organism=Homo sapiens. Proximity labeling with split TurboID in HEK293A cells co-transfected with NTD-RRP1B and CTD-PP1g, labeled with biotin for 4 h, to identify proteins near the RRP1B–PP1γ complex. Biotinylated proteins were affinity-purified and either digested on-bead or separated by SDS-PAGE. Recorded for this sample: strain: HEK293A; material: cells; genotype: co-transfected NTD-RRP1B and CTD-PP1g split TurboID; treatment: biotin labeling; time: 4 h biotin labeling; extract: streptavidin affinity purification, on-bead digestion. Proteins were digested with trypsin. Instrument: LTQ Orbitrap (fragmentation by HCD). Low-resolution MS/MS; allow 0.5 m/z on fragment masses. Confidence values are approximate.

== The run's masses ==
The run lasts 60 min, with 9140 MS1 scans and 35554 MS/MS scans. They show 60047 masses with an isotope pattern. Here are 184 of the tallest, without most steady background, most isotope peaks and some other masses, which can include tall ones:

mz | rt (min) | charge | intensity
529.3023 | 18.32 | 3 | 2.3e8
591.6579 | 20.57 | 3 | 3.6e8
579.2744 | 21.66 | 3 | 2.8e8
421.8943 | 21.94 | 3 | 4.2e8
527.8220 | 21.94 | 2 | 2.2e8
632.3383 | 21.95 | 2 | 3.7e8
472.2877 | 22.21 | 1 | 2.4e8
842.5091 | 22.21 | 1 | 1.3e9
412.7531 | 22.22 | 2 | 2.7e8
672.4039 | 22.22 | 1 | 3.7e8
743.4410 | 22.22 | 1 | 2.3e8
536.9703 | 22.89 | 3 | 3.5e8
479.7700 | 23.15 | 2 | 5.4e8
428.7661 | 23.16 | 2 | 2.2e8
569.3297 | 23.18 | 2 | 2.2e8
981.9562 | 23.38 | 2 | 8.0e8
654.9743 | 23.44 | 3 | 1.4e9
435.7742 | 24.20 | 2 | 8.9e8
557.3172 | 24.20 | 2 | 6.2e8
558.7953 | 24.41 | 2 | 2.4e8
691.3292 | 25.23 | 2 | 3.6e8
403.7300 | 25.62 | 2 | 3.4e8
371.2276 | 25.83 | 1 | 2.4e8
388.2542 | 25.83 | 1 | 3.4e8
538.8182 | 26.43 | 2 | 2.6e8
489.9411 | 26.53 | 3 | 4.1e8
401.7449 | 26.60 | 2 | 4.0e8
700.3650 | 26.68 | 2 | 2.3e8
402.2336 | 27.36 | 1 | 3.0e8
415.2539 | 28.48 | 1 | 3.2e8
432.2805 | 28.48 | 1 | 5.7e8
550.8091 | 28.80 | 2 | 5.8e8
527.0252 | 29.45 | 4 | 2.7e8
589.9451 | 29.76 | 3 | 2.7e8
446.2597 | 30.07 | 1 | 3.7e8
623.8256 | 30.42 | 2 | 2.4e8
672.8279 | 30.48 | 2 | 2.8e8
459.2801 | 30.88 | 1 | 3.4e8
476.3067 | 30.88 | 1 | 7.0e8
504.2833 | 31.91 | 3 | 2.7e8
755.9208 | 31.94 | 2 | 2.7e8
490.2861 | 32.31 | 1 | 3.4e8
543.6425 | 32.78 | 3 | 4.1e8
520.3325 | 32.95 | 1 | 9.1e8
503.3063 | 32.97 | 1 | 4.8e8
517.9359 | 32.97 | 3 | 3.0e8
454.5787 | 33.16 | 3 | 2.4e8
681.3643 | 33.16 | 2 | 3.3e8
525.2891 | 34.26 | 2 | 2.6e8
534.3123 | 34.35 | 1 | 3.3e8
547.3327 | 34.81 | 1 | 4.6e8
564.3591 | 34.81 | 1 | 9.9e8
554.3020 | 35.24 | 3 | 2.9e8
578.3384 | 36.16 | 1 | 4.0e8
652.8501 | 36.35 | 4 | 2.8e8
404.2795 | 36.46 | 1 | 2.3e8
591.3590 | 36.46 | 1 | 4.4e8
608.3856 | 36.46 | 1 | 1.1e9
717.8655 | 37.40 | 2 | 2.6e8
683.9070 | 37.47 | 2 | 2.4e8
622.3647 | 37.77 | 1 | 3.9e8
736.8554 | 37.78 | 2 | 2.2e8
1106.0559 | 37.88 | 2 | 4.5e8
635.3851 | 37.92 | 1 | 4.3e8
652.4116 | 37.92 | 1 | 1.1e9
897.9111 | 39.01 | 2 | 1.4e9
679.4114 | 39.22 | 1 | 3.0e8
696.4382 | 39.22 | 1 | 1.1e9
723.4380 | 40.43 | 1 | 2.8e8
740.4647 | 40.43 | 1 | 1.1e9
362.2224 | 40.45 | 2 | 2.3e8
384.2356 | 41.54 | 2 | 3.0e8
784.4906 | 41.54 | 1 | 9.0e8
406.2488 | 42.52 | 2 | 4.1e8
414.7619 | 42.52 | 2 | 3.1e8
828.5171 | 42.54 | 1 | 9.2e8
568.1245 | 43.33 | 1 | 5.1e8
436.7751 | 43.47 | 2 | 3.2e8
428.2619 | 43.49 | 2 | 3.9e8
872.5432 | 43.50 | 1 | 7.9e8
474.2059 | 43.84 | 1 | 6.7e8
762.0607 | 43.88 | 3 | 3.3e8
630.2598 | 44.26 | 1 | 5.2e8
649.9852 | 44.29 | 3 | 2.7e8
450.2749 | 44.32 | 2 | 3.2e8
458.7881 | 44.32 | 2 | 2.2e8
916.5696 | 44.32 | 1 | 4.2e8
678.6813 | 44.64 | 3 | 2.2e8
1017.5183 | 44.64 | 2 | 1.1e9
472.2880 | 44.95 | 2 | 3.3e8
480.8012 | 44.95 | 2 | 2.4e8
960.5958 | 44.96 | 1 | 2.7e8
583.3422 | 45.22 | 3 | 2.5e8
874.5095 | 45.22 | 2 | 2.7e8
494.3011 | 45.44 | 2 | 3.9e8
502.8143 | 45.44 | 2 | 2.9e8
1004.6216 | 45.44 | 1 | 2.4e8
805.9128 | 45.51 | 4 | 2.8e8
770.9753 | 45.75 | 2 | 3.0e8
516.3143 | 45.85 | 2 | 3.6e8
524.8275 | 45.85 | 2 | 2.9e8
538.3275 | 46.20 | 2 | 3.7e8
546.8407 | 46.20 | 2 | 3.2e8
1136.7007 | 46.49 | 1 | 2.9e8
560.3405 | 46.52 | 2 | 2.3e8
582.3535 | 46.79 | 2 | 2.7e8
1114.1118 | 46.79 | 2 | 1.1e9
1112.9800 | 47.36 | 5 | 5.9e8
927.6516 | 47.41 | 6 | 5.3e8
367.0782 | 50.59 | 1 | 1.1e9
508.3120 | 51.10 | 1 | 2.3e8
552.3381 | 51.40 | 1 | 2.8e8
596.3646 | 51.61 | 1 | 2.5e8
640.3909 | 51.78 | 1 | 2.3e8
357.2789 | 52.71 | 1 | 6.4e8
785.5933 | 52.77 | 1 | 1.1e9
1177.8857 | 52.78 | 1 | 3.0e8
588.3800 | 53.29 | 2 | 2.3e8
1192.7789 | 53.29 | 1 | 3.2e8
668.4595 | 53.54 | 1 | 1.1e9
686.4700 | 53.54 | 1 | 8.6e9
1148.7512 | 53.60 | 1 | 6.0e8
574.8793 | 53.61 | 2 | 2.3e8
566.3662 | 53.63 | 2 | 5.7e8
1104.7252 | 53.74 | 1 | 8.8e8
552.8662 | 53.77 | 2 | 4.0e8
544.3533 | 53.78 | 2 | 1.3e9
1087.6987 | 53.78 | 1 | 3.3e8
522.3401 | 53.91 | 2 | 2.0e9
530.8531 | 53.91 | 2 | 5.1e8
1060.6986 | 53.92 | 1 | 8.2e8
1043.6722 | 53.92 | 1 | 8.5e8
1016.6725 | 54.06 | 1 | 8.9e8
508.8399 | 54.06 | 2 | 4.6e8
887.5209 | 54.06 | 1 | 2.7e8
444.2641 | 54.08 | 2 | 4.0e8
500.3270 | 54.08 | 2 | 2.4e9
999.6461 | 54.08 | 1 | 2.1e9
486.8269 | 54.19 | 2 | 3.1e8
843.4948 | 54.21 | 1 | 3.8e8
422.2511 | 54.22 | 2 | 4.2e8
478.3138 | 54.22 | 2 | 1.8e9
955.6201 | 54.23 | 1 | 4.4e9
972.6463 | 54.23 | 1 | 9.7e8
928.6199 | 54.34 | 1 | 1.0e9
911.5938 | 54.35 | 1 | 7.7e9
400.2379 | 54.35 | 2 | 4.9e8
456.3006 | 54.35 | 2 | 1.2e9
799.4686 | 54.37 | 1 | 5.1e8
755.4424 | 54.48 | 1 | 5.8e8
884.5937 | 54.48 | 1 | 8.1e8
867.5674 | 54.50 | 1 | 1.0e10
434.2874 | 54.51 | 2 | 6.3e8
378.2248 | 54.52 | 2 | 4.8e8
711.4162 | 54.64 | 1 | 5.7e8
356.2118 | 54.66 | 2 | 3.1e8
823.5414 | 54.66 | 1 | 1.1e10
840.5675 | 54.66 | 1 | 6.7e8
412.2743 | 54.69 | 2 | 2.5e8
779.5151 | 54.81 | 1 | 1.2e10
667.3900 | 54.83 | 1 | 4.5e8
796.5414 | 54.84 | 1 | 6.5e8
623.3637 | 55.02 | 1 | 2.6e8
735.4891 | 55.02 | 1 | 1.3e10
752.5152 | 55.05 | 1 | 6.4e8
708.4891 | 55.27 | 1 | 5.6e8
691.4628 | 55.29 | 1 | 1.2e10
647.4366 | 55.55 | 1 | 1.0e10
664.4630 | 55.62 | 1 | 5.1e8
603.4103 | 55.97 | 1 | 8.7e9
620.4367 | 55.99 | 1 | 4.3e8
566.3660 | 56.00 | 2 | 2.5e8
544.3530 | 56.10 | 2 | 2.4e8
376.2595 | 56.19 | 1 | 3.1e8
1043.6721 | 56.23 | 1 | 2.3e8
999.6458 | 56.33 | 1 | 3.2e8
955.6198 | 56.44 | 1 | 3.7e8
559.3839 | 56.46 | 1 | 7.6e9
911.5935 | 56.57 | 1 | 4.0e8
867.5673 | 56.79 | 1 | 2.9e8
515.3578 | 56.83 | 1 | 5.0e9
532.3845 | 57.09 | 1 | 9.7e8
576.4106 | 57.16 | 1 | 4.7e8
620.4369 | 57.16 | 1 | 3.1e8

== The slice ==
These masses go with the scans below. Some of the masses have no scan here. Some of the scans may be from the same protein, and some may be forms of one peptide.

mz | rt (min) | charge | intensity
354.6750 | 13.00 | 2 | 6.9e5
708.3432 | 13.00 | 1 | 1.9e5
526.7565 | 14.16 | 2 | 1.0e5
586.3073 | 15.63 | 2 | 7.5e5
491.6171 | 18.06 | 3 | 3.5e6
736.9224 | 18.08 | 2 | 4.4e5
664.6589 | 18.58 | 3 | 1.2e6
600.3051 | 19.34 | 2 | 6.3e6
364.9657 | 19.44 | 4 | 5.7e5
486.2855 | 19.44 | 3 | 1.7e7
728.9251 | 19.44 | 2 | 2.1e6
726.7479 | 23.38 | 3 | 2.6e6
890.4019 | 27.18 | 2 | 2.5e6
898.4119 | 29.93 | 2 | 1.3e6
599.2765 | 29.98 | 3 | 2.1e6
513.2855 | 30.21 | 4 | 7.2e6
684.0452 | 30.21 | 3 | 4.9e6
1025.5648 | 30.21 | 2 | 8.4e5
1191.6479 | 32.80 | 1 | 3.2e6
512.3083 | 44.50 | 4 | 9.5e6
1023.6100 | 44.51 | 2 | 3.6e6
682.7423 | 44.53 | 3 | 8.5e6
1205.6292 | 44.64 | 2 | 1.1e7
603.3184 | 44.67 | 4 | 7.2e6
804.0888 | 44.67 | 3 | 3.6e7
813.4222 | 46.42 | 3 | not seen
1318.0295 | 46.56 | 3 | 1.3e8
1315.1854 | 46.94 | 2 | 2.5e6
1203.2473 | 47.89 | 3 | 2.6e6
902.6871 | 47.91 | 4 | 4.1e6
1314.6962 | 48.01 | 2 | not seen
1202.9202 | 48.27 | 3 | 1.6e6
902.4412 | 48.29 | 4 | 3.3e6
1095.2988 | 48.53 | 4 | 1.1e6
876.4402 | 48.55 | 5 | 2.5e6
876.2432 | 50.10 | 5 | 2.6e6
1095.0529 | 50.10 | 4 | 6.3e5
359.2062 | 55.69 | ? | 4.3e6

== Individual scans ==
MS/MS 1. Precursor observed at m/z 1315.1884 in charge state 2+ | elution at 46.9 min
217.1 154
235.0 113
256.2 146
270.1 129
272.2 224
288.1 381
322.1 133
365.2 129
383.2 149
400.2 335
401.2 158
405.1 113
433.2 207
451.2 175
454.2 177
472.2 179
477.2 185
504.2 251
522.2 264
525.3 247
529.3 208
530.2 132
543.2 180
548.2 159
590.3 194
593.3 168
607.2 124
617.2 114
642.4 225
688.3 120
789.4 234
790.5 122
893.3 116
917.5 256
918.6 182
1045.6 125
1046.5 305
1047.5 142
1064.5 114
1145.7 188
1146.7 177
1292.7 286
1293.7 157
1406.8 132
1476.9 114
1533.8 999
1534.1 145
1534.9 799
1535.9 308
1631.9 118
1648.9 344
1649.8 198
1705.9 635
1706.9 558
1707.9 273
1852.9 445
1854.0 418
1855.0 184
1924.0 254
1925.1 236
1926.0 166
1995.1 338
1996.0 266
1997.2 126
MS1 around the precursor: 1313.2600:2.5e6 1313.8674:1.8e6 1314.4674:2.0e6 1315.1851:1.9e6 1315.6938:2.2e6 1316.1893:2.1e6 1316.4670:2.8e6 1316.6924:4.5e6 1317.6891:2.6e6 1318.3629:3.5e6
Top candidate: AYSEALAAFGN[Deamidated]GALFVEKFIEKPR
Estimated confidence: moderate, 75%
Protein: Pyruvate carboxylase, mitochondrial (PC, P11498), if the peptide is right
Fragment assignments:
y2 272.2
y3 400.2
y4 529.3
y5 642.4
y6 789.4
y7 917.5
y8 1046.5
y9 1145.7
y10 1292.7
y12 1476.9
y13 1533.8
y14 1648.9
y15 1705.9
y16 1852.9
y17 1924.0
y18 1995.1
b2 235.0
b3 322.1
b4 451.2
b5 522.2
y3-NH3 383.2
y14-NH3 1631.9
y19-H2O++ 1045.6
b2-H2O 217.1
b4-H2O 433.2
b5-H2O 504.2
b6-H2O 617.2
b7-H2O 688.3
y6 isotope 790.5
y7 isotope 918.6
y8 isotope 1047.5
y10 isotope 1293.7
y14 isotope 1649.8
y15 isotope 1706.9
y16 isotope 1854.0
y17 isotope 1925.1
y18 isotope 1996.0

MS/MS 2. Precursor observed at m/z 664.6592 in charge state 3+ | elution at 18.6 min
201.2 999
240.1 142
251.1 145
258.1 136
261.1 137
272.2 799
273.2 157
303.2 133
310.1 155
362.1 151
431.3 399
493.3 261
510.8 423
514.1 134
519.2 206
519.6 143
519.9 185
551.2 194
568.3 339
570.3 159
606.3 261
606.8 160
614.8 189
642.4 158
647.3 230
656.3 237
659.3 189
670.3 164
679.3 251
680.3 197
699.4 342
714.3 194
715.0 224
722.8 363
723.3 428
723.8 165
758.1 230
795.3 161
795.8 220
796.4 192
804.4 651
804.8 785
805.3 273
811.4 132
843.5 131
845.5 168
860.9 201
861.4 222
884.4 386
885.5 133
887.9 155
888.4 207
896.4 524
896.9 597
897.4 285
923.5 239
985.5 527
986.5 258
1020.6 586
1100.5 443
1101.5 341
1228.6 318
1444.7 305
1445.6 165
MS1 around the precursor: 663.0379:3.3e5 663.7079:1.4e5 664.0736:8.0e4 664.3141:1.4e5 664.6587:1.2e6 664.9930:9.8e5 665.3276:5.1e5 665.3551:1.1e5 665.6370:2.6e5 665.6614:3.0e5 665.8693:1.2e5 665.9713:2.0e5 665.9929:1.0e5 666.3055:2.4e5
Top candidate: TVAIYSEQDTGQMHRQK
Estimated confidence: very strong, 99%
Protein: Pyruvate carboxylase, mitochondrial (PC, P11498)
Fragment assignments:
y3 431.3
y4 568.3
y5 699.4
y7 884.4
y8 985.5
y8++ 493.3
y9 1100.5
y10 1228.6
y10++ 614.8
y11++ 679.3
y12 1444.7
y12++ 722.8
y13++ 804.8
y14++ 860.9
y15++ 896.4
b2 201.2
b3 272.2
b12++ 647.3
b16++ 923.5
y2-NH3 258.1
y11-H2O++ 670.3
y13-H2O++ 795.3
y9++ or y4-NH3 551.2
y7 isotope 885.5
y8 isotope 986.5
y9 isotope 1101.5
y12 isotope 1445.6

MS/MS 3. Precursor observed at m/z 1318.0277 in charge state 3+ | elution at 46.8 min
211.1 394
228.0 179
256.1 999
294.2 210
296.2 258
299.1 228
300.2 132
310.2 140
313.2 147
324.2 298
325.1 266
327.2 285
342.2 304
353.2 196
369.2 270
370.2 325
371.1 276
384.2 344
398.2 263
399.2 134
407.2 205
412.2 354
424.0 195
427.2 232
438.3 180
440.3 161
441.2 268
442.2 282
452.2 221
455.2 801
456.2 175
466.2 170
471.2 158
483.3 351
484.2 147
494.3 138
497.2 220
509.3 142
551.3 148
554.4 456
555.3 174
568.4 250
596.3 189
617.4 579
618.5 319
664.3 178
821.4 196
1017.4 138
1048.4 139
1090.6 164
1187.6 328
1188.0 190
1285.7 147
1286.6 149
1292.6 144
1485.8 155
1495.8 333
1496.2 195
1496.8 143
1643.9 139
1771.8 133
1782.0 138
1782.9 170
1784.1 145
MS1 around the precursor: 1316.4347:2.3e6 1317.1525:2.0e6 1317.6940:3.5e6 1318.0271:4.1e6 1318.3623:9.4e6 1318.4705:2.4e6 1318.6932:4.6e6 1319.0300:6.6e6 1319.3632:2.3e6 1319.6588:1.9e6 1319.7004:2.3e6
Top candidate: AIAIAAGVPVVPGTDAPITSLHEAHEFSNTYGFPIIFK selected as M+1
Estimated confidence: weak, 45%
Next best: AIAIAAGVPVVPGTDAPITSLHEAHEFSN[Deamidated]TYGFPIIFK - very weak, 5%
The 1 Da shift has two readings: isotope or deamidation.
Protein: Pyruvate carboxylase, mitochondrial (PC, P11498), if the peptide is right
Fragment assignments (first sequence):
y2 294.2
y3 407.2
y5 617.4
y7 821.4
y11 1286.6
b3 256.1
b4 369.2
b5 440.3
b7 568.4
y34-H2O++ 1782.9
a3 228.0
a6 483.3

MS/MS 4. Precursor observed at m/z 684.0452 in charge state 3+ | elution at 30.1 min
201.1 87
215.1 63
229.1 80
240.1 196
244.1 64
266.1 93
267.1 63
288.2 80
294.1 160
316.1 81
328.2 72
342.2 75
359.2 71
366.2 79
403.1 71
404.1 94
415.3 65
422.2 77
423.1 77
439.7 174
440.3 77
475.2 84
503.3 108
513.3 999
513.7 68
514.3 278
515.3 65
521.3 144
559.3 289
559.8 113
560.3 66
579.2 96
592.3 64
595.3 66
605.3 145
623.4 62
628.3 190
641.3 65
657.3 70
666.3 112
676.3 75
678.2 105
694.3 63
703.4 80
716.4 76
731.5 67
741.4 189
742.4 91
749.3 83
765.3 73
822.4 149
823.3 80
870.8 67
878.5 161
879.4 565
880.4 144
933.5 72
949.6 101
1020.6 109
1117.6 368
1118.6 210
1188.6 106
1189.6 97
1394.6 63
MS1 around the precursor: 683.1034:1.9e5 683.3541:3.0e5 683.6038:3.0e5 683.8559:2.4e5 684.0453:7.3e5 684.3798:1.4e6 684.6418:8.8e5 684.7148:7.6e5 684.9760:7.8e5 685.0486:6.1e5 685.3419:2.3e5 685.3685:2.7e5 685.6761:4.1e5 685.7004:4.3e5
Top candidate: [Formyl]-HQKVVEIAPAAHLDPQLR
Estimated confidence: moderate, 75%
Protein: Pyruvate carboxylase, mitochondrial (PC, P11498), if the peptide is right
Fragment assignments:
y2 288.2
y4 513.3
y5 628.3
y6 741.4
y7 878.5
y7++ 439.7
y8 949.6
y9 1020.6
y10 1117.6
y10++ 559.3
y11 1188.6
y11++ 595.3
y14++ 765.3
y16++ 879.4
b2 294.1
b3 422.2
b4 521.3
b6 749.3
b8 933.5
b3-H2O 404.1
b4-H2O 503.3
b6-H2O 731.5
a2 266.1
a5 592.3
y8++ or b13+++ 475.2
b13-NH3++ or b13-H2O++ 703.4
parent-H2O+++ 678.2
y6 isotope 742.4
y10 isotope 1118.6
y11 isotope 1189.6

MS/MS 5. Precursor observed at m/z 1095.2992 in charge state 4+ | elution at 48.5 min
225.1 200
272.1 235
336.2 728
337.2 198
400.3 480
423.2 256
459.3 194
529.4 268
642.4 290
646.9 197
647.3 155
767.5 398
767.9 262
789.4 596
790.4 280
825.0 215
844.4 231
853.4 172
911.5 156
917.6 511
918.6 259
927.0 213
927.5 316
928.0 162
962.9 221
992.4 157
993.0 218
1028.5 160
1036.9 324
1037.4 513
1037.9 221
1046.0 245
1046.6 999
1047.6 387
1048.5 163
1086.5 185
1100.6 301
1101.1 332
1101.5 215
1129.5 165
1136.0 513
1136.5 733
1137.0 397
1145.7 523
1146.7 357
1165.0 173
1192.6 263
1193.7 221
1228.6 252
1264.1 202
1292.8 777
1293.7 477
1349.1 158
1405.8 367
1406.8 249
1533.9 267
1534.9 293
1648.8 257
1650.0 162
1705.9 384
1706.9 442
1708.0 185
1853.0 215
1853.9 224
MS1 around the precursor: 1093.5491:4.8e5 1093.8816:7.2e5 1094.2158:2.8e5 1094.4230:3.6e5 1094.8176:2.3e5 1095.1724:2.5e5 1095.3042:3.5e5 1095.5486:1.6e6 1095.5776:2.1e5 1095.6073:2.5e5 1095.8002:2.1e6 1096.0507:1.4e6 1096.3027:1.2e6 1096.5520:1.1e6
Top candidate: VVHSYEELEENYTRAYSEALAAFGN[Deamidated]GALFVEKFIEKPR
Estimated confidence: strong, 90%
Protein: Pyruvate carboxylase, mitochondrial (PC, P11498)
Fragment assignments:
y2 272.1
y3 400.3
y4 529.4
y5 642.4
y6 789.4
y7 917.6
y7++ 459.3
y8 1046.6
y9 1145.7
y10 1292.8
y10++ 646.9
y11 1405.8
y13 1533.9
y13++ 767.5
y14 1648.8
y14++ 825.0
y15 1705.9
y16 1853.0
y16++ 927.5
b3 336.2
b4 423.2
b7 844.4
b9 1086.5
b16++ 993.0
b18++ 1100.6
b19++ 1136.5
b20++ 1192.6
b22++ 1264.1
y8-H2O 1028.5
b28-H2O++ 1534.9
y15++ or y23+++ 853.4
y26+++ or y17++ 962.9
y19-NH3++ or y19-H2O++ 1046.0
y6 isotope 790.4
y7 isotope 918.6
y8 isotope 1047.6
y9 isotope 1146.7
y10 isotope 1293.7
y11 isotope 1406.8
y14 isotope 1650.0
y15 isotope 1706.9
y16 isotope 1853.9

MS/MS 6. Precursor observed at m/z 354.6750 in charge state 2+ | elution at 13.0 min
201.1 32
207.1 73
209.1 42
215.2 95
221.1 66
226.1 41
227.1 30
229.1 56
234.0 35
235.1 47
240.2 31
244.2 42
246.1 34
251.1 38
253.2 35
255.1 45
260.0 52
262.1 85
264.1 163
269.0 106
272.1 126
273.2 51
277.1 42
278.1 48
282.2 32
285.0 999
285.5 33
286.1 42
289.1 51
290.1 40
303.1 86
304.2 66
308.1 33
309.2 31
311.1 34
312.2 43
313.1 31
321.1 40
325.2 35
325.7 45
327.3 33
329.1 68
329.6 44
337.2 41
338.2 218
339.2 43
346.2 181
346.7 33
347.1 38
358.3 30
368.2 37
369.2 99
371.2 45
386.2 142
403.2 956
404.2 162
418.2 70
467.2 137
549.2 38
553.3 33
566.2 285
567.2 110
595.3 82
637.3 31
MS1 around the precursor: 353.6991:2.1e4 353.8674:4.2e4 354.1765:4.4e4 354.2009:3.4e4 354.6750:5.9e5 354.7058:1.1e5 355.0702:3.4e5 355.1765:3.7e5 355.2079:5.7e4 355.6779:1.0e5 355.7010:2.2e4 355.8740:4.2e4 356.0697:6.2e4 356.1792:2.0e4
Top candidate: AAYGGGGR
Estimated confidence: strong, 90%
Protein: Pyruvate carboxylase, mitochondrial (PC, P11498)
Fragment assignments:
y3 289.1
y4 346.2
y5 403.2
y6 566.2
y7 637.3
y2-NH3 215.2
y3-NH3 272.1
y5-NH3 386.2
a3 278.1
y5 isotope 404.2
y6 isotope 567.2

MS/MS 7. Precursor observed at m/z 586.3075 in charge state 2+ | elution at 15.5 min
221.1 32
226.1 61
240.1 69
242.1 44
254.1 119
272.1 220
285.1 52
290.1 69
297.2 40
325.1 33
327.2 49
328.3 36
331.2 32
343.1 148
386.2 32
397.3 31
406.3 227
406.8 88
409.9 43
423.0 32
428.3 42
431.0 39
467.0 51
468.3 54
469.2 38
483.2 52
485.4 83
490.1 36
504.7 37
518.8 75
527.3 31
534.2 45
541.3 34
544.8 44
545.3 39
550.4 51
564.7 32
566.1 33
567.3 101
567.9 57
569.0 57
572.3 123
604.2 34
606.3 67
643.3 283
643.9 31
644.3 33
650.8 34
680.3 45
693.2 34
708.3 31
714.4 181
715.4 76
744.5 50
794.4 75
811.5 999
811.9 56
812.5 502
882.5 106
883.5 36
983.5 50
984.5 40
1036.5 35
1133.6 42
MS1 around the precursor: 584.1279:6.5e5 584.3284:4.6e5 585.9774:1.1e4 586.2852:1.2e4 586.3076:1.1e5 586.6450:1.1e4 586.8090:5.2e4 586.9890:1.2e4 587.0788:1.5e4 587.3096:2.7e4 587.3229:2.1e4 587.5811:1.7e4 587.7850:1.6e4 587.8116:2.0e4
Top candidate: TSTAPAASPNVR
Estimated confidence: very strong, 99%
Protein: Pyruvate carboxylase, mitochondrial (PC, P11498)
Fragment assignments:
y4 485.4
y5 572.3
y6 643.3
y7 714.4
y8 811.5
y8++ 406.3
y9 882.5
y10 983.5
b3 290.1
y4-NH3 468.3
y8-NH3 794.4
b3-H2O 272.1
b4-H2O 343.1
y7 isotope 715.4
y9 isotope 883.5
y10 isotope 984.5

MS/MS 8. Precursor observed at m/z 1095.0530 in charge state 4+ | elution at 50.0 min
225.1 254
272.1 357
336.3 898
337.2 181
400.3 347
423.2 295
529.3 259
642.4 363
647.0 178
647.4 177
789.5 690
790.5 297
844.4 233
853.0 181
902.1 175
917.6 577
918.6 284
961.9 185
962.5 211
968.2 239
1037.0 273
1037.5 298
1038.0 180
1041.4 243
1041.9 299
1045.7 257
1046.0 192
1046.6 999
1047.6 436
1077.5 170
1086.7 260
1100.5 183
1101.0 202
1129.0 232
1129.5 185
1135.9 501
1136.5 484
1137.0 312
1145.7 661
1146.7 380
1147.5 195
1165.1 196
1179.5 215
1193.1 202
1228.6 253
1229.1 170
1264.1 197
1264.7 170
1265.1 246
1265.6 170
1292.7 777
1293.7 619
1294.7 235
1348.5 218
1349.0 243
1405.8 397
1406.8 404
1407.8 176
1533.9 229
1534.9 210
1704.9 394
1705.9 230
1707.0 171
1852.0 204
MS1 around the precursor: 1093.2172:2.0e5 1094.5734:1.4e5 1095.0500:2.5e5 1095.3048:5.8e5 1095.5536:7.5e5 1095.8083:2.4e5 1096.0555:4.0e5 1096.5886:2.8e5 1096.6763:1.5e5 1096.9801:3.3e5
Compared with scan 5, this peptide measures about 0.98 Da lighter. Recurring here: that scan's y6, y7, y8, y9, y10, y10++, y11 and y13.
Top candidate: VVHSYEELEENYTRAYSEALAAFGNGALFVEKFIEKPR
Estimated confidence: very strong, 99%
Protein: Pyruvate carboxylase, mitochondrial (PC, P11498)
Fragment assignments:
y2 272.1
y3 400.3
y4 529.3
y5 642.4
y6 789.5
y7 917.6
y8 1046.6
y9 1145.7
y10 1292.7
y10++ 647.0
y11 1405.8
y13 1533.9
y15 1704.9
y16 1852.0
y33+++ 1264.7
b3 336.3
b4 423.2
b7 844.4
b18++ 1100.5
b19++ 1135.9
y15++ or y23+++ 853.0
y6 isotope 790.5
y7 isotope 918.6
y8 isotope 1047.6
y9 isotope 1146.7
y10 isotope 1293.7
y11 isotope 1406.8
y13 isotope 1534.9
y15 isotope 1705.9

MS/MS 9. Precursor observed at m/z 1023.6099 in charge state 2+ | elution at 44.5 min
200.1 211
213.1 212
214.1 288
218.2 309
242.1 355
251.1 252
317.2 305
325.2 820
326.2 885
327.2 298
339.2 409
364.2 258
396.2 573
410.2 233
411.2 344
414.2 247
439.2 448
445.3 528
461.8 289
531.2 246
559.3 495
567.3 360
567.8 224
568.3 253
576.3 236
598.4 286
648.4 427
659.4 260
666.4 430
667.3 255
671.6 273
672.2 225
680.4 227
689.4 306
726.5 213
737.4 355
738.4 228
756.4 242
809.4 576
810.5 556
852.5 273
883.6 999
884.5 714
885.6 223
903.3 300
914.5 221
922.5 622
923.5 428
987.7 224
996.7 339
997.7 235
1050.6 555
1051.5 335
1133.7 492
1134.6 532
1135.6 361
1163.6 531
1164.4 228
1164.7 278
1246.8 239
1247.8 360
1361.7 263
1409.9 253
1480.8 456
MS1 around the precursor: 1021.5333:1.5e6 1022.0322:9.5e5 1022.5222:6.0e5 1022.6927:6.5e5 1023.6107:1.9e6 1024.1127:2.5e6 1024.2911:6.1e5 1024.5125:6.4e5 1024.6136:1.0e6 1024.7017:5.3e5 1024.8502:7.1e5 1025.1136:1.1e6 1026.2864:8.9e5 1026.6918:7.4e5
Top candidate: GLAPVQAYLHIPDIIKVAK
Estimated confidence: very strong, 99%
Protein: Pyruvate carboxylase, mitochondrial (PC, P11498)
Fragment assignments:
y2 218.2
y3 317.2
y4 445.3
y6 671.6
y8 883.6
y9 996.7
y10 1133.7
y10++ 567.3
y11 1246.8
y12 1409.9
y13 1480.8
y16++ 903.3
b3 242.1
b4 339.2
b10 1050.6
b11 1163.6
y2-H2O 200.1
a3 214.1
a5 410.2
y8 isotope 884.5
y9 isotope 997.7
b10 isotope 1051.5

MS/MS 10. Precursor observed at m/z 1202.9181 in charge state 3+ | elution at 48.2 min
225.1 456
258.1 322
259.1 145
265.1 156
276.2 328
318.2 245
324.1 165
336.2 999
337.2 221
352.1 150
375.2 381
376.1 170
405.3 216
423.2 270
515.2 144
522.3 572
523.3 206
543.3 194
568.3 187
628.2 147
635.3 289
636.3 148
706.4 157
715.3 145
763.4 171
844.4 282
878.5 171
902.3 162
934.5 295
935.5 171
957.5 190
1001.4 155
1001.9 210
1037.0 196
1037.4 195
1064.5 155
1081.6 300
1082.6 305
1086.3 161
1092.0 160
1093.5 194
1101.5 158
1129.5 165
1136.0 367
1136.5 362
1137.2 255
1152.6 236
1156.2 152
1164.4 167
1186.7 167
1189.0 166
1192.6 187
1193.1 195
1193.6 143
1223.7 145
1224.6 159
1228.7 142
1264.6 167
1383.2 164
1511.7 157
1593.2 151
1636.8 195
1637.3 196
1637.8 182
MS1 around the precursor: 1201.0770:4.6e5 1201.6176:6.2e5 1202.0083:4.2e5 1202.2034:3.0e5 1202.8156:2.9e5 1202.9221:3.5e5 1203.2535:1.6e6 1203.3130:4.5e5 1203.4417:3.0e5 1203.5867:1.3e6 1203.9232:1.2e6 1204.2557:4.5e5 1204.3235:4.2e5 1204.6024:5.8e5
Compared with scan 8, the neutral mass is about 770.45 Da lighter. The peaks in common include that scan's b3, b4, b7 and b19++. Moved by the same mass: that scan's y8 to 276.2 (y2 here), y9 to 375.2 (y3 here), y10 to 522.3 (y4 here), y11 to 635.3 (y5 here), y13 to 763.4 (y7 here).
Top candidate: VVHSYEELEENYTRAYSEALAAFGNGALFVEK
Estimated confidence: very strong, 99%
Protein: Pyruvate carboxylase, mitochondrial (PC, P11498)
Fragment assignments:
y2 276.2
y3 375.2
y4 522.3
y5 635.3
y6 706.4
y7 763.4
y9 934.5
y10 1081.6
y11 1152.6
y12 1223.7
y27++ 1511.7
y28++ 1593.2
y29++ 1636.8
b3 336.2
b4 423.2
b6 715.3
b7 844.4
b8 957.5
b19++ 1136.0
b20++ 1193.1
y2-H2O 258.1
b4-H2O 405.3
b5-H2O 568.3
b3-H2O or y5++ 318.2
y4 isotope 523.3
y5 isotope 636.3
y9 isotope 935.5

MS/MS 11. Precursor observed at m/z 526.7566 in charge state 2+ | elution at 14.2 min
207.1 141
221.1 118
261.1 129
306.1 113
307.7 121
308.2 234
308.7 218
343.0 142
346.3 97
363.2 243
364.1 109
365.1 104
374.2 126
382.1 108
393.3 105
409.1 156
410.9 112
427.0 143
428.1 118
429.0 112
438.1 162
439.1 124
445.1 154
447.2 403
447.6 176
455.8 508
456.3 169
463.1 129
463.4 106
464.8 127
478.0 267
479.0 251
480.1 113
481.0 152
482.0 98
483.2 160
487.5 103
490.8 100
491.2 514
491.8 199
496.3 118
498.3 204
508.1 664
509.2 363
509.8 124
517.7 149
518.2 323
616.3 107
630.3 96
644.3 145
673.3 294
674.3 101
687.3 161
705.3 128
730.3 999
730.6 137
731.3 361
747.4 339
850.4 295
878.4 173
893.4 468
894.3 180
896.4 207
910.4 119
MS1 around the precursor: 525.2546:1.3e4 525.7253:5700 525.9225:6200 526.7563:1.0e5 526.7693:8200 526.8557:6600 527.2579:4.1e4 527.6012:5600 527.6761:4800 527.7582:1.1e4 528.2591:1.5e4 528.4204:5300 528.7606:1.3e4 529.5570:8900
Top candidate: AAYGGGGRGMR
Estimated confidence: very strong, 99%
Protein: Pyruvate carboxylase, mitochondrial (PC, P11498)
Fragment assignments:
y8 747.4
y9 910.4
y9++ 455.8
y10++ 491.2
b10 878.4
y6-NH3 616.3
y9-NH3 893.4
b3 or y2 306.1
y3 or b4 363.2
y8++ or b9++ 374.2
b8-NH3 or y7-NH3 673.3
b9-NH3 or y8-NH3 730.3
parent-H2O++ 518.2
y9-NH3 isotope 894.3

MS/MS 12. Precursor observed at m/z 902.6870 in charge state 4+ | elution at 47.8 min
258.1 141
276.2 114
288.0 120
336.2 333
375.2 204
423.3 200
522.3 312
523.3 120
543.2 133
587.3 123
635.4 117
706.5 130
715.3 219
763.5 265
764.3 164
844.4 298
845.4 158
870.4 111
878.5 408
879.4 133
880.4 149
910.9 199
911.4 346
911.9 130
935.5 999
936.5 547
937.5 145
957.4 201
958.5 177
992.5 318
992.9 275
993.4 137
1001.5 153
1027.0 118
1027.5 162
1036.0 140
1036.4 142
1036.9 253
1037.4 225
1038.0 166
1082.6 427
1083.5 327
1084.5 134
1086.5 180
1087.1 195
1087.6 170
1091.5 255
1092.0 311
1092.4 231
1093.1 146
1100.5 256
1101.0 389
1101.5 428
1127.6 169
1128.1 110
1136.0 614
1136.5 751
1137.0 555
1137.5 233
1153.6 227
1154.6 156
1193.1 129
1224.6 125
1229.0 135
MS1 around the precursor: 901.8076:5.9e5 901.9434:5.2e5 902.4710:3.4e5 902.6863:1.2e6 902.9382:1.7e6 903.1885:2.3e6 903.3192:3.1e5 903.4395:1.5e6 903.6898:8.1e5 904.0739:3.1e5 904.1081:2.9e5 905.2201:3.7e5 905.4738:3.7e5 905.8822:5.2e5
Against scan 10, the neutral mass is about 0.99 Da heavier. Shared peaks include that scan's b8, b19++, y2, y3, y4, y5, y6 and y7.
Top candidate: VVHSYEELEENYTRAYSEALAAFGN[Deamidated]GALFVEK
Estimated confidence: strong, 95%
Protein: Pyruvate carboxylase, mitochondrial (PC, P11498)
Fragment assignments:
y2 276.2
y3 375.2
y4 522.3
y5 635.4
y6 706.5
y7 763.5
y8 878.5
y9 935.5
y10 1082.6
y11 1153.6
y12 1224.6
b3 336.2
b4 423.3
b6 715.3
b7 844.4
b8 957.4
b9 1086.5
b16++ 992.5
b17++ 1036.4
b18++ 1101.0
b19++ 1136.0
y2-H2O 258.1
b17-H2O++ 1027.0
b15++ or b24+++ 910.9
b18-H2O++ or y29+++ 1091.5
y4 isotope 523.3
y7 isotope 764.3
b7 isotope 845.4
y8 isotope 879.4
y9 isotope 936.5
y10 isotope 1083.5
y11 isotope 1154.6

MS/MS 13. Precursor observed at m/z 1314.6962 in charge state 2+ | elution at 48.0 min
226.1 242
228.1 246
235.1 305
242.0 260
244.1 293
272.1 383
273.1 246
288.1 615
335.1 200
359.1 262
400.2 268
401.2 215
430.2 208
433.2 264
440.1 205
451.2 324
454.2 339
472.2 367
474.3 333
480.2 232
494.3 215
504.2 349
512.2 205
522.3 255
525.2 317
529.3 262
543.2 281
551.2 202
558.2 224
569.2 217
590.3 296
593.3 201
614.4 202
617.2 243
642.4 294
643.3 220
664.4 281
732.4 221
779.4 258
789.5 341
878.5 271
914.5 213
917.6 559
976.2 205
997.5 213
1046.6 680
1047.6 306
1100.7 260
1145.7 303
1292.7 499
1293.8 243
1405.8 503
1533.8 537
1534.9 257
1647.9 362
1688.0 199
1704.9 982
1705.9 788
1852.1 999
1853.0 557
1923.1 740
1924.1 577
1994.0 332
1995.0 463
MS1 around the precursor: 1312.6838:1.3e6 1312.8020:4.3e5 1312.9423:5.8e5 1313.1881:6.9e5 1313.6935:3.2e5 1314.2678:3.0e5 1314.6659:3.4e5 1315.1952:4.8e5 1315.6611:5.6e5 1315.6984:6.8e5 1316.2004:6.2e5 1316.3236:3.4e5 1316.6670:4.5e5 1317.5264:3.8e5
Relative to scan 8, the neutral mass is about 1748.81 Da lighter. Shared peaks include scan 8's y7, y8, y9, y10, y11, y13, y15 and y16.
Top candidate: AYSEALAAFGNGALFVEKFIEKPR
Estimated confidence: very strong, 99%
Protein: Pyruvate carboxylase, mitochondrial (PC, P11498)
Fragment assignments:
y2 272.1
y3 400.2
y4 529.3
y5 642.4
y6 789.5
y7 917.6
y8 1046.6
y9 1145.7
y10 1292.7
y11 1405.8
y13 1533.8
y14 1647.9
y15 1704.9
y16 1852.1
y17 1923.1
y18 1994.0
y18++ 997.5
b2 235.1
b4 451.2
b5 522.3
b4-H2O 433.2
b5-H2O 504.2
b6-H2O 617.2
a5 494.3
y8 isotope 1047.6
y10 isotope 1293.8
y13 isotope 1534.9
y15 isotope 1705.9
y16 isotope 1853.0
y17 isotope 1924.1
y18 isotope 1995.0

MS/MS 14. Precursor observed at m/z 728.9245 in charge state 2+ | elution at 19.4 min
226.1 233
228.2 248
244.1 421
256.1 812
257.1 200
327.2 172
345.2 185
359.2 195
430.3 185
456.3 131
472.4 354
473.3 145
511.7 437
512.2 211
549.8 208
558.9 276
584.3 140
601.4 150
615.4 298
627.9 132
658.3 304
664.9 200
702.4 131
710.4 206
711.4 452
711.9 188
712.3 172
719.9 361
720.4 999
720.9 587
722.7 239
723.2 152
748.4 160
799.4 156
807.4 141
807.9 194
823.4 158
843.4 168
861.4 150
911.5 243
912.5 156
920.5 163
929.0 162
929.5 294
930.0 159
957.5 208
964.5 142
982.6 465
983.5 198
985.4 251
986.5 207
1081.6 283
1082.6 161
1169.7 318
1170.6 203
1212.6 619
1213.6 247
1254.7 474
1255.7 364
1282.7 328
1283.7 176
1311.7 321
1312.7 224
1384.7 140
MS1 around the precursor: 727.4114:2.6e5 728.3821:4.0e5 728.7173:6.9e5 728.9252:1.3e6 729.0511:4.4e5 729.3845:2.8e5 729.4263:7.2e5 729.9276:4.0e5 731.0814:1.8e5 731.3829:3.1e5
Top candidate: KVMVANRGEIAIR
Estimated confidence: very strong, 99%
Protein: Pyruvate carboxylase, mitochondrial (PC, P11498)
Fragment assignments:
y4 472.4
y5 601.4
y6 658.3
y12++ 664.9
b2 228.2
b7 799.4
b9 985.4
b11 1169.7
b12 1282.7
y5-NH3 584.3
y8-NH3 911.5
y9-NH3 982.6
y11-NH3 1212.6
y12-NH3 1311.7
b5-NH3 512.2
a4 430.3
a9 957.5
b3 or y3 359.2
y10++ or b10++ 549.8
y11++ or a6 615.4
b10-NH3 or y10-NH3 1081.6
parent-H2O++ 719.9
y4 isotope 473.3
y8-NH3 isotope 912.5
y9-NH3 isotope 983.5
b11 isotope 1170.6
y11-NH3 isotope 1213.6
b12 isotope 1283.7
y12-NH3 isotope 1312.7

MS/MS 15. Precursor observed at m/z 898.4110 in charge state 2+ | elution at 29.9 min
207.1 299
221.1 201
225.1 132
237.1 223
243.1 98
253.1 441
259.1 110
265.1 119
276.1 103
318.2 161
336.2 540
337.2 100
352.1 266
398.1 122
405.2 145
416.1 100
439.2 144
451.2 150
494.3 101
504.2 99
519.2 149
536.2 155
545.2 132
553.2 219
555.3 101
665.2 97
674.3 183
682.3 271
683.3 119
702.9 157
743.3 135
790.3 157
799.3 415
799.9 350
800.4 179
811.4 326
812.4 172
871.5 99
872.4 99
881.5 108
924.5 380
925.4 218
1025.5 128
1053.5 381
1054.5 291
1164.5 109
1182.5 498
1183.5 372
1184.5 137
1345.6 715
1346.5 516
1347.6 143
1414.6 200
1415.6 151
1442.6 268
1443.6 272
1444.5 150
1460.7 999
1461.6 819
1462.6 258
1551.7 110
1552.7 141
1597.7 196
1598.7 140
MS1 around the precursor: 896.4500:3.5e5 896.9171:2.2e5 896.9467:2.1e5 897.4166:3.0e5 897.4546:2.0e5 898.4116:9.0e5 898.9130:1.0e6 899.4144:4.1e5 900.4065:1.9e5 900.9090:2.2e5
Top candidate: VVHS[Formyl]YEELEENYTR
Estimated confidence: strong, 90%
Protein: Pyruvate carboxylase, mitochondrial (PC, P11498)
Fragment assignments:
y2 276.1
y3 439.2
y4 553.2
y5 682.3
y6 811.4
y7 924.5
y8 1053.5
y9 1182.5
y10 1345.6
y11 1460.7
y12 1597.7
y12++ 799.3
b3 336.2
b4 451.2
b6 743.3
b7 872.4
y2-NH3 259.1
y4-NH3 536.2
y9-H2O 1164.5
y11-H2O 1442.6
y11-NH3 1443.6
b3-H2O 318.2
y5 isotope 683.3
y6 isotope 812.4
y7 isotope 925.4
y8 isotope 1054.5
y9 isotope 1183.5
y10 isotope 1346.5
y11-NH3 isotope 1444.5
y11 isotope 1461.6
y12 isotope 1598.7

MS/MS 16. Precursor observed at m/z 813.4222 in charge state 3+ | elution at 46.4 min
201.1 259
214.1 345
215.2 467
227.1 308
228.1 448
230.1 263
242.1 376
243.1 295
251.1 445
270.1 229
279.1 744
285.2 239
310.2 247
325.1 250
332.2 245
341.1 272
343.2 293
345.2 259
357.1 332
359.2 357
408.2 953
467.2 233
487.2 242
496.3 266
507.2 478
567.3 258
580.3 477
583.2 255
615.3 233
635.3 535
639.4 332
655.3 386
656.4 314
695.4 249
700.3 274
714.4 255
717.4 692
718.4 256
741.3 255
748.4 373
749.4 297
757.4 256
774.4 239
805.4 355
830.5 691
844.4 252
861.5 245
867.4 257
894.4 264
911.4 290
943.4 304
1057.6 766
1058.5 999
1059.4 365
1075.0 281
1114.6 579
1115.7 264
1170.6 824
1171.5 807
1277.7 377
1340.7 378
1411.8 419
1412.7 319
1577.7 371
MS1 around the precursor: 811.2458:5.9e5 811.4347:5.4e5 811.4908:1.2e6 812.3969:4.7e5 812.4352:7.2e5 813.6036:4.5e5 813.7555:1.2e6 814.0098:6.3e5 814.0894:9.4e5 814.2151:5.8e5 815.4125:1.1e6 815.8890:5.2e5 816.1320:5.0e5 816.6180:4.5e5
Top candidate: [Formyl]-HIEVQILGDQYGNILHLYER
Estimated confidence: weak, 50%
Protein: Pyruvate carboxylase, mitochondrial (PC, P11498), if the peptide is right
Fragment assignments:
y3 467.2
y4 580.3
y5 717.4
y5++ 359.2
y6 830.5
y7 943.4
y8 1057.6
y9 1114.6
y10 1277.7
y10++ 639.4
y13 1577.7
b2 279.1
b3 408.2
b4 507.2
b5 635.3
b14++ 805.4
y5-NH3 700.3
b7-NH3 844.4
a2 251.1
b6 or b13++ 748.4
b7 or b15++ 861.5
y5 isotope 718.4
y9 isotope 1115.7

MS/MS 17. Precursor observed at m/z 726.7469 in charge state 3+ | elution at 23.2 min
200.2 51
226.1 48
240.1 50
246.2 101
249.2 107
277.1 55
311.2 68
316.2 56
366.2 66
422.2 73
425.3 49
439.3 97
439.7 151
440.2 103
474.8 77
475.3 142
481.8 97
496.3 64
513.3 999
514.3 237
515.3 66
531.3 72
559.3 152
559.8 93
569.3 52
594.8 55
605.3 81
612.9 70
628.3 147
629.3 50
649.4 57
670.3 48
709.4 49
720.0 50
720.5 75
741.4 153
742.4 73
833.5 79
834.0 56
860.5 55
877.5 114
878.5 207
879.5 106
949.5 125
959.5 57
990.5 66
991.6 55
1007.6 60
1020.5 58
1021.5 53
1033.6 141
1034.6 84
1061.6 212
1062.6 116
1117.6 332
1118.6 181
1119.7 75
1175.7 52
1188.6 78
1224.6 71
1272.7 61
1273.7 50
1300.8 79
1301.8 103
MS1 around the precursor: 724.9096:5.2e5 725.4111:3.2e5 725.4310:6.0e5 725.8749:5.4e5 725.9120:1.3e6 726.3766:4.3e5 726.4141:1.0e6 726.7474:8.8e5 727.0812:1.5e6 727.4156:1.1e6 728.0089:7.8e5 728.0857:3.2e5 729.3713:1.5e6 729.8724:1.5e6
Top candidate: RHQKVVEIAPAAHLDPQLR
Estimated confidence: very strong, 99%
Protein: Pyruvate carboxylase, mitochondrial (PC, P11498)
Fragment assignments:
y4 513.3
y5 628.3
y6 741.4
y7 878.5
y7++ 440.2
y8 949.5
y8++ 475.3
y9 1020.5
y10 1117.6
y10++ 559.3
y11 1188.6
y11++ 594.8
y12 1301.8
b3 422.2
b5 649.4
b7 877.5
b7++ 439.3
b8 990.5
b9 1061.6
b9++ 531.3
b12 1300.8
b15++ 833.5
b2-NH3 277.1
a6 720.5
y4 isotope 514.3
y5 isotope 629.3
y6 isotope 742.4
y7 isotope 879.5
b9 isotope 1062.6
y10 isotope 1118.6

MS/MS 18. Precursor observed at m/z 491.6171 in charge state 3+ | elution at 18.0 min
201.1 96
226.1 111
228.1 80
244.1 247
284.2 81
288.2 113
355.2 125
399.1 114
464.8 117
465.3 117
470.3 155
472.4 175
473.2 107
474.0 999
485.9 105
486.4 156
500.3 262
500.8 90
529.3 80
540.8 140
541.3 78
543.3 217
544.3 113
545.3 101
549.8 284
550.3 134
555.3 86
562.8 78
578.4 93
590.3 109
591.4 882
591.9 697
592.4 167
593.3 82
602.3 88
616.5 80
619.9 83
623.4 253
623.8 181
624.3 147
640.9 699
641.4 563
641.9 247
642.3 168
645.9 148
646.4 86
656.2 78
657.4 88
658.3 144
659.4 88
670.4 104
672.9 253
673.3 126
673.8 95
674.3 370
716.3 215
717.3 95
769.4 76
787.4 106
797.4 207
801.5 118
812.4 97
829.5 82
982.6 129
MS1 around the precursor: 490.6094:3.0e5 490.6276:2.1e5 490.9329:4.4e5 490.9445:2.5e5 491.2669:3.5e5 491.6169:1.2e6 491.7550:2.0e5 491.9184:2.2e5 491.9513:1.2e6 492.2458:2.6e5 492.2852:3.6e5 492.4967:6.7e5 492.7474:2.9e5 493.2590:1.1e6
Against scan 14, the neutral mass is about 16.00 Da heavier. Recurring here: scan 14's b2, y4 and y6. Shifted by that mass, divided by the ion's charge: scan 14's y12++ to 672.9.
Top candidate: KVM[Oxidation]VANRGEIAIR
Estimated confidence: very strong, 99%
Protein: Pyruvate carboxylase, mitochondrial (PC, P11498)
Fragment assignments:
y2 288.2
y4 472.4
y6 658.3
y8++ 464.8
y9++ 500.3
y10++ 549.8
y11++ 623.4
y12++ 672.9
b2 228.1
b4 474.0
b12-H2O++ 640.9

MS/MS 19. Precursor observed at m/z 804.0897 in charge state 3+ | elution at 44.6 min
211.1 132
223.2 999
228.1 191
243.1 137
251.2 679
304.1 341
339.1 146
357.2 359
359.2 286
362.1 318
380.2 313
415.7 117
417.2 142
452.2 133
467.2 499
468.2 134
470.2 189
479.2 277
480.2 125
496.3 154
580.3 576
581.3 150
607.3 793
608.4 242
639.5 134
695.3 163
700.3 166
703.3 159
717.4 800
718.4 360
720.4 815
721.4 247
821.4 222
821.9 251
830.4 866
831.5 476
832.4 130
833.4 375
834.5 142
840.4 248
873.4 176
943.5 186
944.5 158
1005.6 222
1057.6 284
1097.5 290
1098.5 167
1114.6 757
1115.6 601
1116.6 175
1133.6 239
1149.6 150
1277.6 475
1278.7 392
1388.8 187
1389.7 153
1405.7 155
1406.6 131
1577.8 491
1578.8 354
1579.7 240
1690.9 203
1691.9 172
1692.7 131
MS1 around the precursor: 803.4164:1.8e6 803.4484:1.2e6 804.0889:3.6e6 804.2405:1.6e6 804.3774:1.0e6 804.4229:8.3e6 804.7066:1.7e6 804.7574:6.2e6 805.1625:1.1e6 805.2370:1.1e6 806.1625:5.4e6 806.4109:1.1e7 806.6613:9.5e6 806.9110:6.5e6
Top candidate: HIEVQILGDQYGNILHLYER
Estimated confidence: very strong, 99%
Protein: Pyruvate carboxylase, mitochondrial (PC, P11498)
Fragment assignments:
y2 304.1
y3 467.2
y4 580.3
y5 717.4
y5++ 359.2
y6 830.4
y6++ 415.7
y7 943.5
y8 1057.6
y9 1114.6
y10 1277.6
y10++ 639.5
y11 1405.7
y13 1577.8
y14 1690.9
b2 251.2
b3 380.2
b4 479.2
b5 607.3
b6 720.4
b7 833.4
b7++ 417.2
b9 1005.6
b10 1133.6
y5-NH3 700.3
y9-NH3 1097.5
b3-H2O 362.1
b8-NH3 873.4
a2 223.2
y3 isotope 468.2
y4 isotope 581.3
b5 isotope 608.4
y5 isotope 718.4
b6 isotope 721.4
y6 isotope 831.5
b7 isotope 834.5
y9-NH3 isotope 1098.5
y9 isotope 1115.6
y10 isotope 1278.7
y11 isotope 1406.6
y13 isotope 1578.8
y14 isotope 1691.9

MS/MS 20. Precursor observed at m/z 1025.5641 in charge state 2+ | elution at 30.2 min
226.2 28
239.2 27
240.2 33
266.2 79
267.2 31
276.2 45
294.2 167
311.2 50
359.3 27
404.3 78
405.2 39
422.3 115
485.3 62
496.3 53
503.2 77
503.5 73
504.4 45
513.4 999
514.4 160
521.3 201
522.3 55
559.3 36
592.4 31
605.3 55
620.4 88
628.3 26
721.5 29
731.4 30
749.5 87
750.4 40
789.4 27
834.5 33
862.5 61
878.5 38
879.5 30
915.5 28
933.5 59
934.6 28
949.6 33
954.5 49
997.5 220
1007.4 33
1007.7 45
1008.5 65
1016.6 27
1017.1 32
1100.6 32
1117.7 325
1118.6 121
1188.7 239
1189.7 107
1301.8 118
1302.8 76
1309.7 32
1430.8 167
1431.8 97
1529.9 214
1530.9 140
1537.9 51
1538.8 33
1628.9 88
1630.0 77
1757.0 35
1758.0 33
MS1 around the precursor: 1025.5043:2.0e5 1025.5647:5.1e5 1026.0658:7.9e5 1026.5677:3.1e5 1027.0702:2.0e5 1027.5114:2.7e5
Relative to scan 17, this peptide measures about 128.11 Da lighter. Recurring here: that scan's y4, y5, y7, y8, y10, y10++, y11 and y12. Moved by the same mass: that scan's b3 to 294.2 (b2 here), b5 to 521.3 (b4 here), b7 to 749.5 (b6 here), b8 to 862.5 (b7 here), b9 to 933.5 (b8 here).
Top candidate: [Formyl]-HQKVVEIAPAAHLDPQLR
Estimated confidence: strong, 85%
Protein: Pyruvate carboxylase, mitochondrial (PC, P11498)
Fragment assignments:
y4 513.4
y5 628.3
y7 878.5
y8 949.6
y10 1117.7
y10++ 559.3
y11 1188.7
y12 1301.8
y13 1430.8
y14 1529.9
y15 1628.9
y16 1757.0
b2 294.2
b3 422.3
b4 521.3
b5 620.4
b6 749.5
b7 862.5
b8 933.5
b12 1309.7
b14 1537.9
y4-NH3 496.3
y10-NH3 1100.6
b2-H2O 276.2
b3-H2O 404.3
b4-H2O 503.2
b6-H2O 731.4
b8-H2O 915.5
a2 266.2
a5 592.4
a6 721.5
a7 834.5
parent-H2O++ 1016.6
y4 isotope 514.4
b4 isotope 522.3
b6 isotope 750.4
b8 isotope 934.6
y10 isotope 1118.6
y11 isotope 1189.7
y12 isotope 1302.8
y13 isotope 1431.8
y14 isotope 1530.9
b14 isotope 1538.8
y15 isotope 1630.0
y16 isotope 1758.0

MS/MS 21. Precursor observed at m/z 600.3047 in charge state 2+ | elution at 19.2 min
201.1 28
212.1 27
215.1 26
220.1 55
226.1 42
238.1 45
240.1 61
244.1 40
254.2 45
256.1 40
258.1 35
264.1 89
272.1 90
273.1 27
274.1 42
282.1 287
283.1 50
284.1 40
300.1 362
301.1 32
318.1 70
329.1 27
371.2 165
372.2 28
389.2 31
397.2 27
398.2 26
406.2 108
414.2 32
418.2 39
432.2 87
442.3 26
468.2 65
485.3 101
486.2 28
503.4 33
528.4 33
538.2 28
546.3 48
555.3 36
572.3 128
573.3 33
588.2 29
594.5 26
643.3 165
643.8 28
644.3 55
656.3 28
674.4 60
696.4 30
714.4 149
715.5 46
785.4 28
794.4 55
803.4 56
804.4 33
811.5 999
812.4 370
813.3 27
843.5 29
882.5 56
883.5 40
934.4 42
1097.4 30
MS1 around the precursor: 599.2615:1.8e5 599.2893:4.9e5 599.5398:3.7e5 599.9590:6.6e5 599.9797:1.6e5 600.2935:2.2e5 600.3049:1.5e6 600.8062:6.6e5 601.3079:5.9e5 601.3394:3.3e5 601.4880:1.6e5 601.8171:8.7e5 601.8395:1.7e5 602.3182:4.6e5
Against scan 7, this peptide measures about 27.99 Da heavier. Shared peaks include scan 7's y4, y5, y6, y7, y8, y8++ and y9. Moved by the same mass: scan 7's b3 to 318.1.
Top candidate: [Formyl]-TSTAPAASPNVR
Estimated confidence: moderate, 70%
Next best: TS[Formyl]TAPAASPNVR - very weak, 10%
The site of the modification is ambiguous.
Protein: Pyruvate carboxylase, mitochondrial (PC, P11498), if the peptide is right
Fragment assignments (first sequence):
y4 485.3
y5 572.3
y6 643.3
y7 714.4
y8 811.5
y8++ 406.2
y9 882.5
b3 318.1
b4 389.2
y5-NH3 555.3
y7-H2O 696.4
b3-H2O 300.1
b4-H2O 371.2
y5 isotope 573.3
y7 isotope 715.5
y9 isotope 883.5

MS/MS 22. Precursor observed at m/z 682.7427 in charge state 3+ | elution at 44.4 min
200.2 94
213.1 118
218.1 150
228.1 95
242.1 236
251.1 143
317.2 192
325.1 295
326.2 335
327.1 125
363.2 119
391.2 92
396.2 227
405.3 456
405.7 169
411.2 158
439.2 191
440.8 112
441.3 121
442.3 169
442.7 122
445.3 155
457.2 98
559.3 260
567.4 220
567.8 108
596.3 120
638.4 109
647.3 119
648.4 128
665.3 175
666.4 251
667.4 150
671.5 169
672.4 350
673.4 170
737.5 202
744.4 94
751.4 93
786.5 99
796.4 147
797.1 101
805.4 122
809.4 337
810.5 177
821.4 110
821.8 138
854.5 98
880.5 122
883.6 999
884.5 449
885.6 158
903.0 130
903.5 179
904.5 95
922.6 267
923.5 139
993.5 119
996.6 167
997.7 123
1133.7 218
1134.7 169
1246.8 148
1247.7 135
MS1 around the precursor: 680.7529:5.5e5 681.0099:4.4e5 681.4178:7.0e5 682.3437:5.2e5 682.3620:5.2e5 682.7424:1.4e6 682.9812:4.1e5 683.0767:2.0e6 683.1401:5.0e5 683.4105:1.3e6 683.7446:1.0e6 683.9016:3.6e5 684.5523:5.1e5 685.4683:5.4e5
The same neutral mass as scan 9, at another charge and at about the same time. The peaks in common include that scan's y4, y6, y8, y9, y10, y10++, y11 and y16++.
Top candidate: GLAPVQAYLHIPDIIKVAK
Estimated confidence: very strong, 99%
Protein: Pyruvate carboxylase, mitochondrial (PC, P11498)
Fragment assignments:
y2 218.1
y3 317.2
y4 445.3
y6 671.5
y7 786.5
y8 883.6
y8++ 442.3
y9 996.6
y10 1133.7
y10++ 567.4
y11 1246.8
y15++ 854.5
y16++ 903.5
b3 242.1
b9++ 457.2
y2-H2O 200.2
y8 isotope 884.5
y9 isotope 997.7
y10 isotope 1134.7
y11 isotope 1247.7

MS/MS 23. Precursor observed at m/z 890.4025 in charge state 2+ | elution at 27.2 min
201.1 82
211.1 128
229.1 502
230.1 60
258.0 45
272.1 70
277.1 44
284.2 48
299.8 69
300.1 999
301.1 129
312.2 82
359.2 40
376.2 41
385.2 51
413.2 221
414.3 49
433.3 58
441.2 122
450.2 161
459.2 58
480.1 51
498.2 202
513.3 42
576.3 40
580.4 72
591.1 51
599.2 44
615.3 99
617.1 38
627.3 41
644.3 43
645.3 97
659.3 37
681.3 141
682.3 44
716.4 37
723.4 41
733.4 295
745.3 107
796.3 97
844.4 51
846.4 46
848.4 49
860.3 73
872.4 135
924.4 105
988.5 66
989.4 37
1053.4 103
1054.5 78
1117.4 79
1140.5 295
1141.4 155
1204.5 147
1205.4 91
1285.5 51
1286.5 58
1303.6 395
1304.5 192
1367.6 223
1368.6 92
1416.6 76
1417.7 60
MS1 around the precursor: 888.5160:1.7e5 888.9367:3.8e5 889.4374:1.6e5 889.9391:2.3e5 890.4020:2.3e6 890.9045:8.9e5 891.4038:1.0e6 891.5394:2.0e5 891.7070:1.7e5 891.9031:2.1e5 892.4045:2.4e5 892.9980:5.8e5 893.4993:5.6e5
Top candidate: [Formyl]-TVAIYSEQDTGQM[Oxidation]HR
Estimated confidence: moderate, 80%
Next best: T[Formyl]VAIYSEQDTGQM[Oxidation]HR - very weak, 5%
The site of the modification is ambiguous.
Protein: Pyruvate carboxylase, mitochondrial (PC, P11498)
Fragment assignments (first sequence):
y2 312.2
y3 459.2
y5 644.3
y6 745.3
y7 860.3
y8 988.5
y9 1117.4
y10 1204.5
y11 1367.6
b2 229.1
b3 300.1
b4 413.2
b5 576.3
y3-H2O 441.2
y5-NH3 627.3
b2-H2O 211.1
b6-H2O 645.3
b12-H2O 1303.6
a2 201.1
a3 272.1
a4 385.2
b4 isotope 414.3
y8 isotope 989.4
y10 isotope 1205.4
y11 isotope 1368.6

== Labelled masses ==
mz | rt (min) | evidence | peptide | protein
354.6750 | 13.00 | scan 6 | AAYGGGGR | PC
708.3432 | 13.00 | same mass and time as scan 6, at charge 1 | AAYGGGGR | PC
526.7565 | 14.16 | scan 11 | AAYGGGGRGMR | PC
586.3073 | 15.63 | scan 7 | TSTAPAASPNVR | PC
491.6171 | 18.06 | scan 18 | KVM[Oxidation]VANRGEIAIR | PC
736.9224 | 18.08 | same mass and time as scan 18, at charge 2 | KVM[Oxidation]VANRGEIAIR | PC
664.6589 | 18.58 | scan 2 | TVAIYSEQDTGQMHRQK | PC
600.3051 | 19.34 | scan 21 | [Formyl]-TSTAPAASPNVR (uncertain) | PC, if the peptide is right
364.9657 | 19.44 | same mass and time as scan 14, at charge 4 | KVMVANRGEIAIR | PC
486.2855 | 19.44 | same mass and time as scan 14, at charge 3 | KVMVANRGEIAIR | PC
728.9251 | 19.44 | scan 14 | KVMVANRGEIAIR | PC
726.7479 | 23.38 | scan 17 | RHQKVVEIAPAAHLDPQLR | PC
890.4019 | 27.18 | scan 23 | [Formyl]-TVAIYSEQDTGQM[Oxidation]HR (site uncertain) | PC
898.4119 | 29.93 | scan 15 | VVHS[Formyl]YEELEENYTR | PC
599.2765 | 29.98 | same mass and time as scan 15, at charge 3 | VVHS[Formyl]YEELEENYTR | PC
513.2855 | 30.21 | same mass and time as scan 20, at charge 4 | [Formyl]-HQKVVEIAPAAHLDPQLR | PC
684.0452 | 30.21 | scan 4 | [Formyl]-HQKVVEIAPAAHLDPQLR (uncertain) | PC, if the peptide is right
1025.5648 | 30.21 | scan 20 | [Formyl]-HQKVVEIAPAAHLDPQLR | PC
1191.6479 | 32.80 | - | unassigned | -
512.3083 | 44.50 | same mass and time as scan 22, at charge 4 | GLAPVQAYLHIPDIIKVAK | PC
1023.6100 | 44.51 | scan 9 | GLAPVQAYLHIPDIIKVAK | PC
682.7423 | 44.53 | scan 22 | GLAPVQAYLHIPDIIKVAK | PC
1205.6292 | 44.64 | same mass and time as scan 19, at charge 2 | HIEVQILGDQYGNILHLYER | PC
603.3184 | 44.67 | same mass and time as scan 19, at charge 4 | HIEVQILGDQYGNILHLYER | PC
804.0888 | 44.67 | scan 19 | HIEVQILGDQYGNILHLYER | PC
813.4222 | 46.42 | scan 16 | [Formyl]-HIEVQILGDQYGNILHLYER (uncertain) | PC, if the peptide is right
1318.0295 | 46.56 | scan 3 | AIAIAAGVPVVPGTDAPITSLHEAHEFSNTYGFPIIFK selected as M+1 (only a guess) | PC, if the peptide is right
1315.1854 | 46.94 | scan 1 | AYSEALAAFGN[Deamidated]GALFVEKFIEKPR (uncertain) | PC, if the peptide is right
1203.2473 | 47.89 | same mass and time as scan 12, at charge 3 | VVHSYEELEENYTRAYSEALAAFGN[Deamidated]GALFVEK | PC
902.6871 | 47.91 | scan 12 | VVHSYEELEENYTRAYSEALAAFGN[Deamidated]GALFVEK | PC
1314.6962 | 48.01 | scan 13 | AYSEALAAFGNGALFVEKFIEKPR | PC
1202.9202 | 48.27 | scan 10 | VVHSYEELEENYTRAYSEALAAFGNGALFVEK | PC
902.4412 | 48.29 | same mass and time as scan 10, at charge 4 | VVHSYEELEENYTRAYSEALAAFGNGALFVEK | PC
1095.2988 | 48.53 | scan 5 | VVHSYEELEENYTRAYSEALAAFGN[Deamidated]GALFVEKFIEKPR | PC
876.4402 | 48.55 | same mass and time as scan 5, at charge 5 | VVHSYEELEENYTRAYSEALAAFGN[Deamidated]GALFVEKFIEKPR | PC
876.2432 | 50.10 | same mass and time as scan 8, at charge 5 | VVHSYEELEENYTRAYSEALAAFGNGALFVEKFIEKPR | PC
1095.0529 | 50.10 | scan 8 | VVHSYEELEENYTRAYSEALAAFGNGALFVEKFIEKPR | PC
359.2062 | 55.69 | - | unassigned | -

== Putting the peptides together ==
- Scans 2, 5, 6, 7, 8, 9, 10, 11, 12, 13, 14, 15, 17, 18, 19, 20, 22 and 23: 14 peptides of Pyruvate carboxylase, mitochondrial (PC, P11498). These scans cover residues 19-30, 39-51, 63-79, 89-107, 195-263 and 270-288 of its 1178 residues. Scans 1, 3, 4, 16 and 21 may belong here too.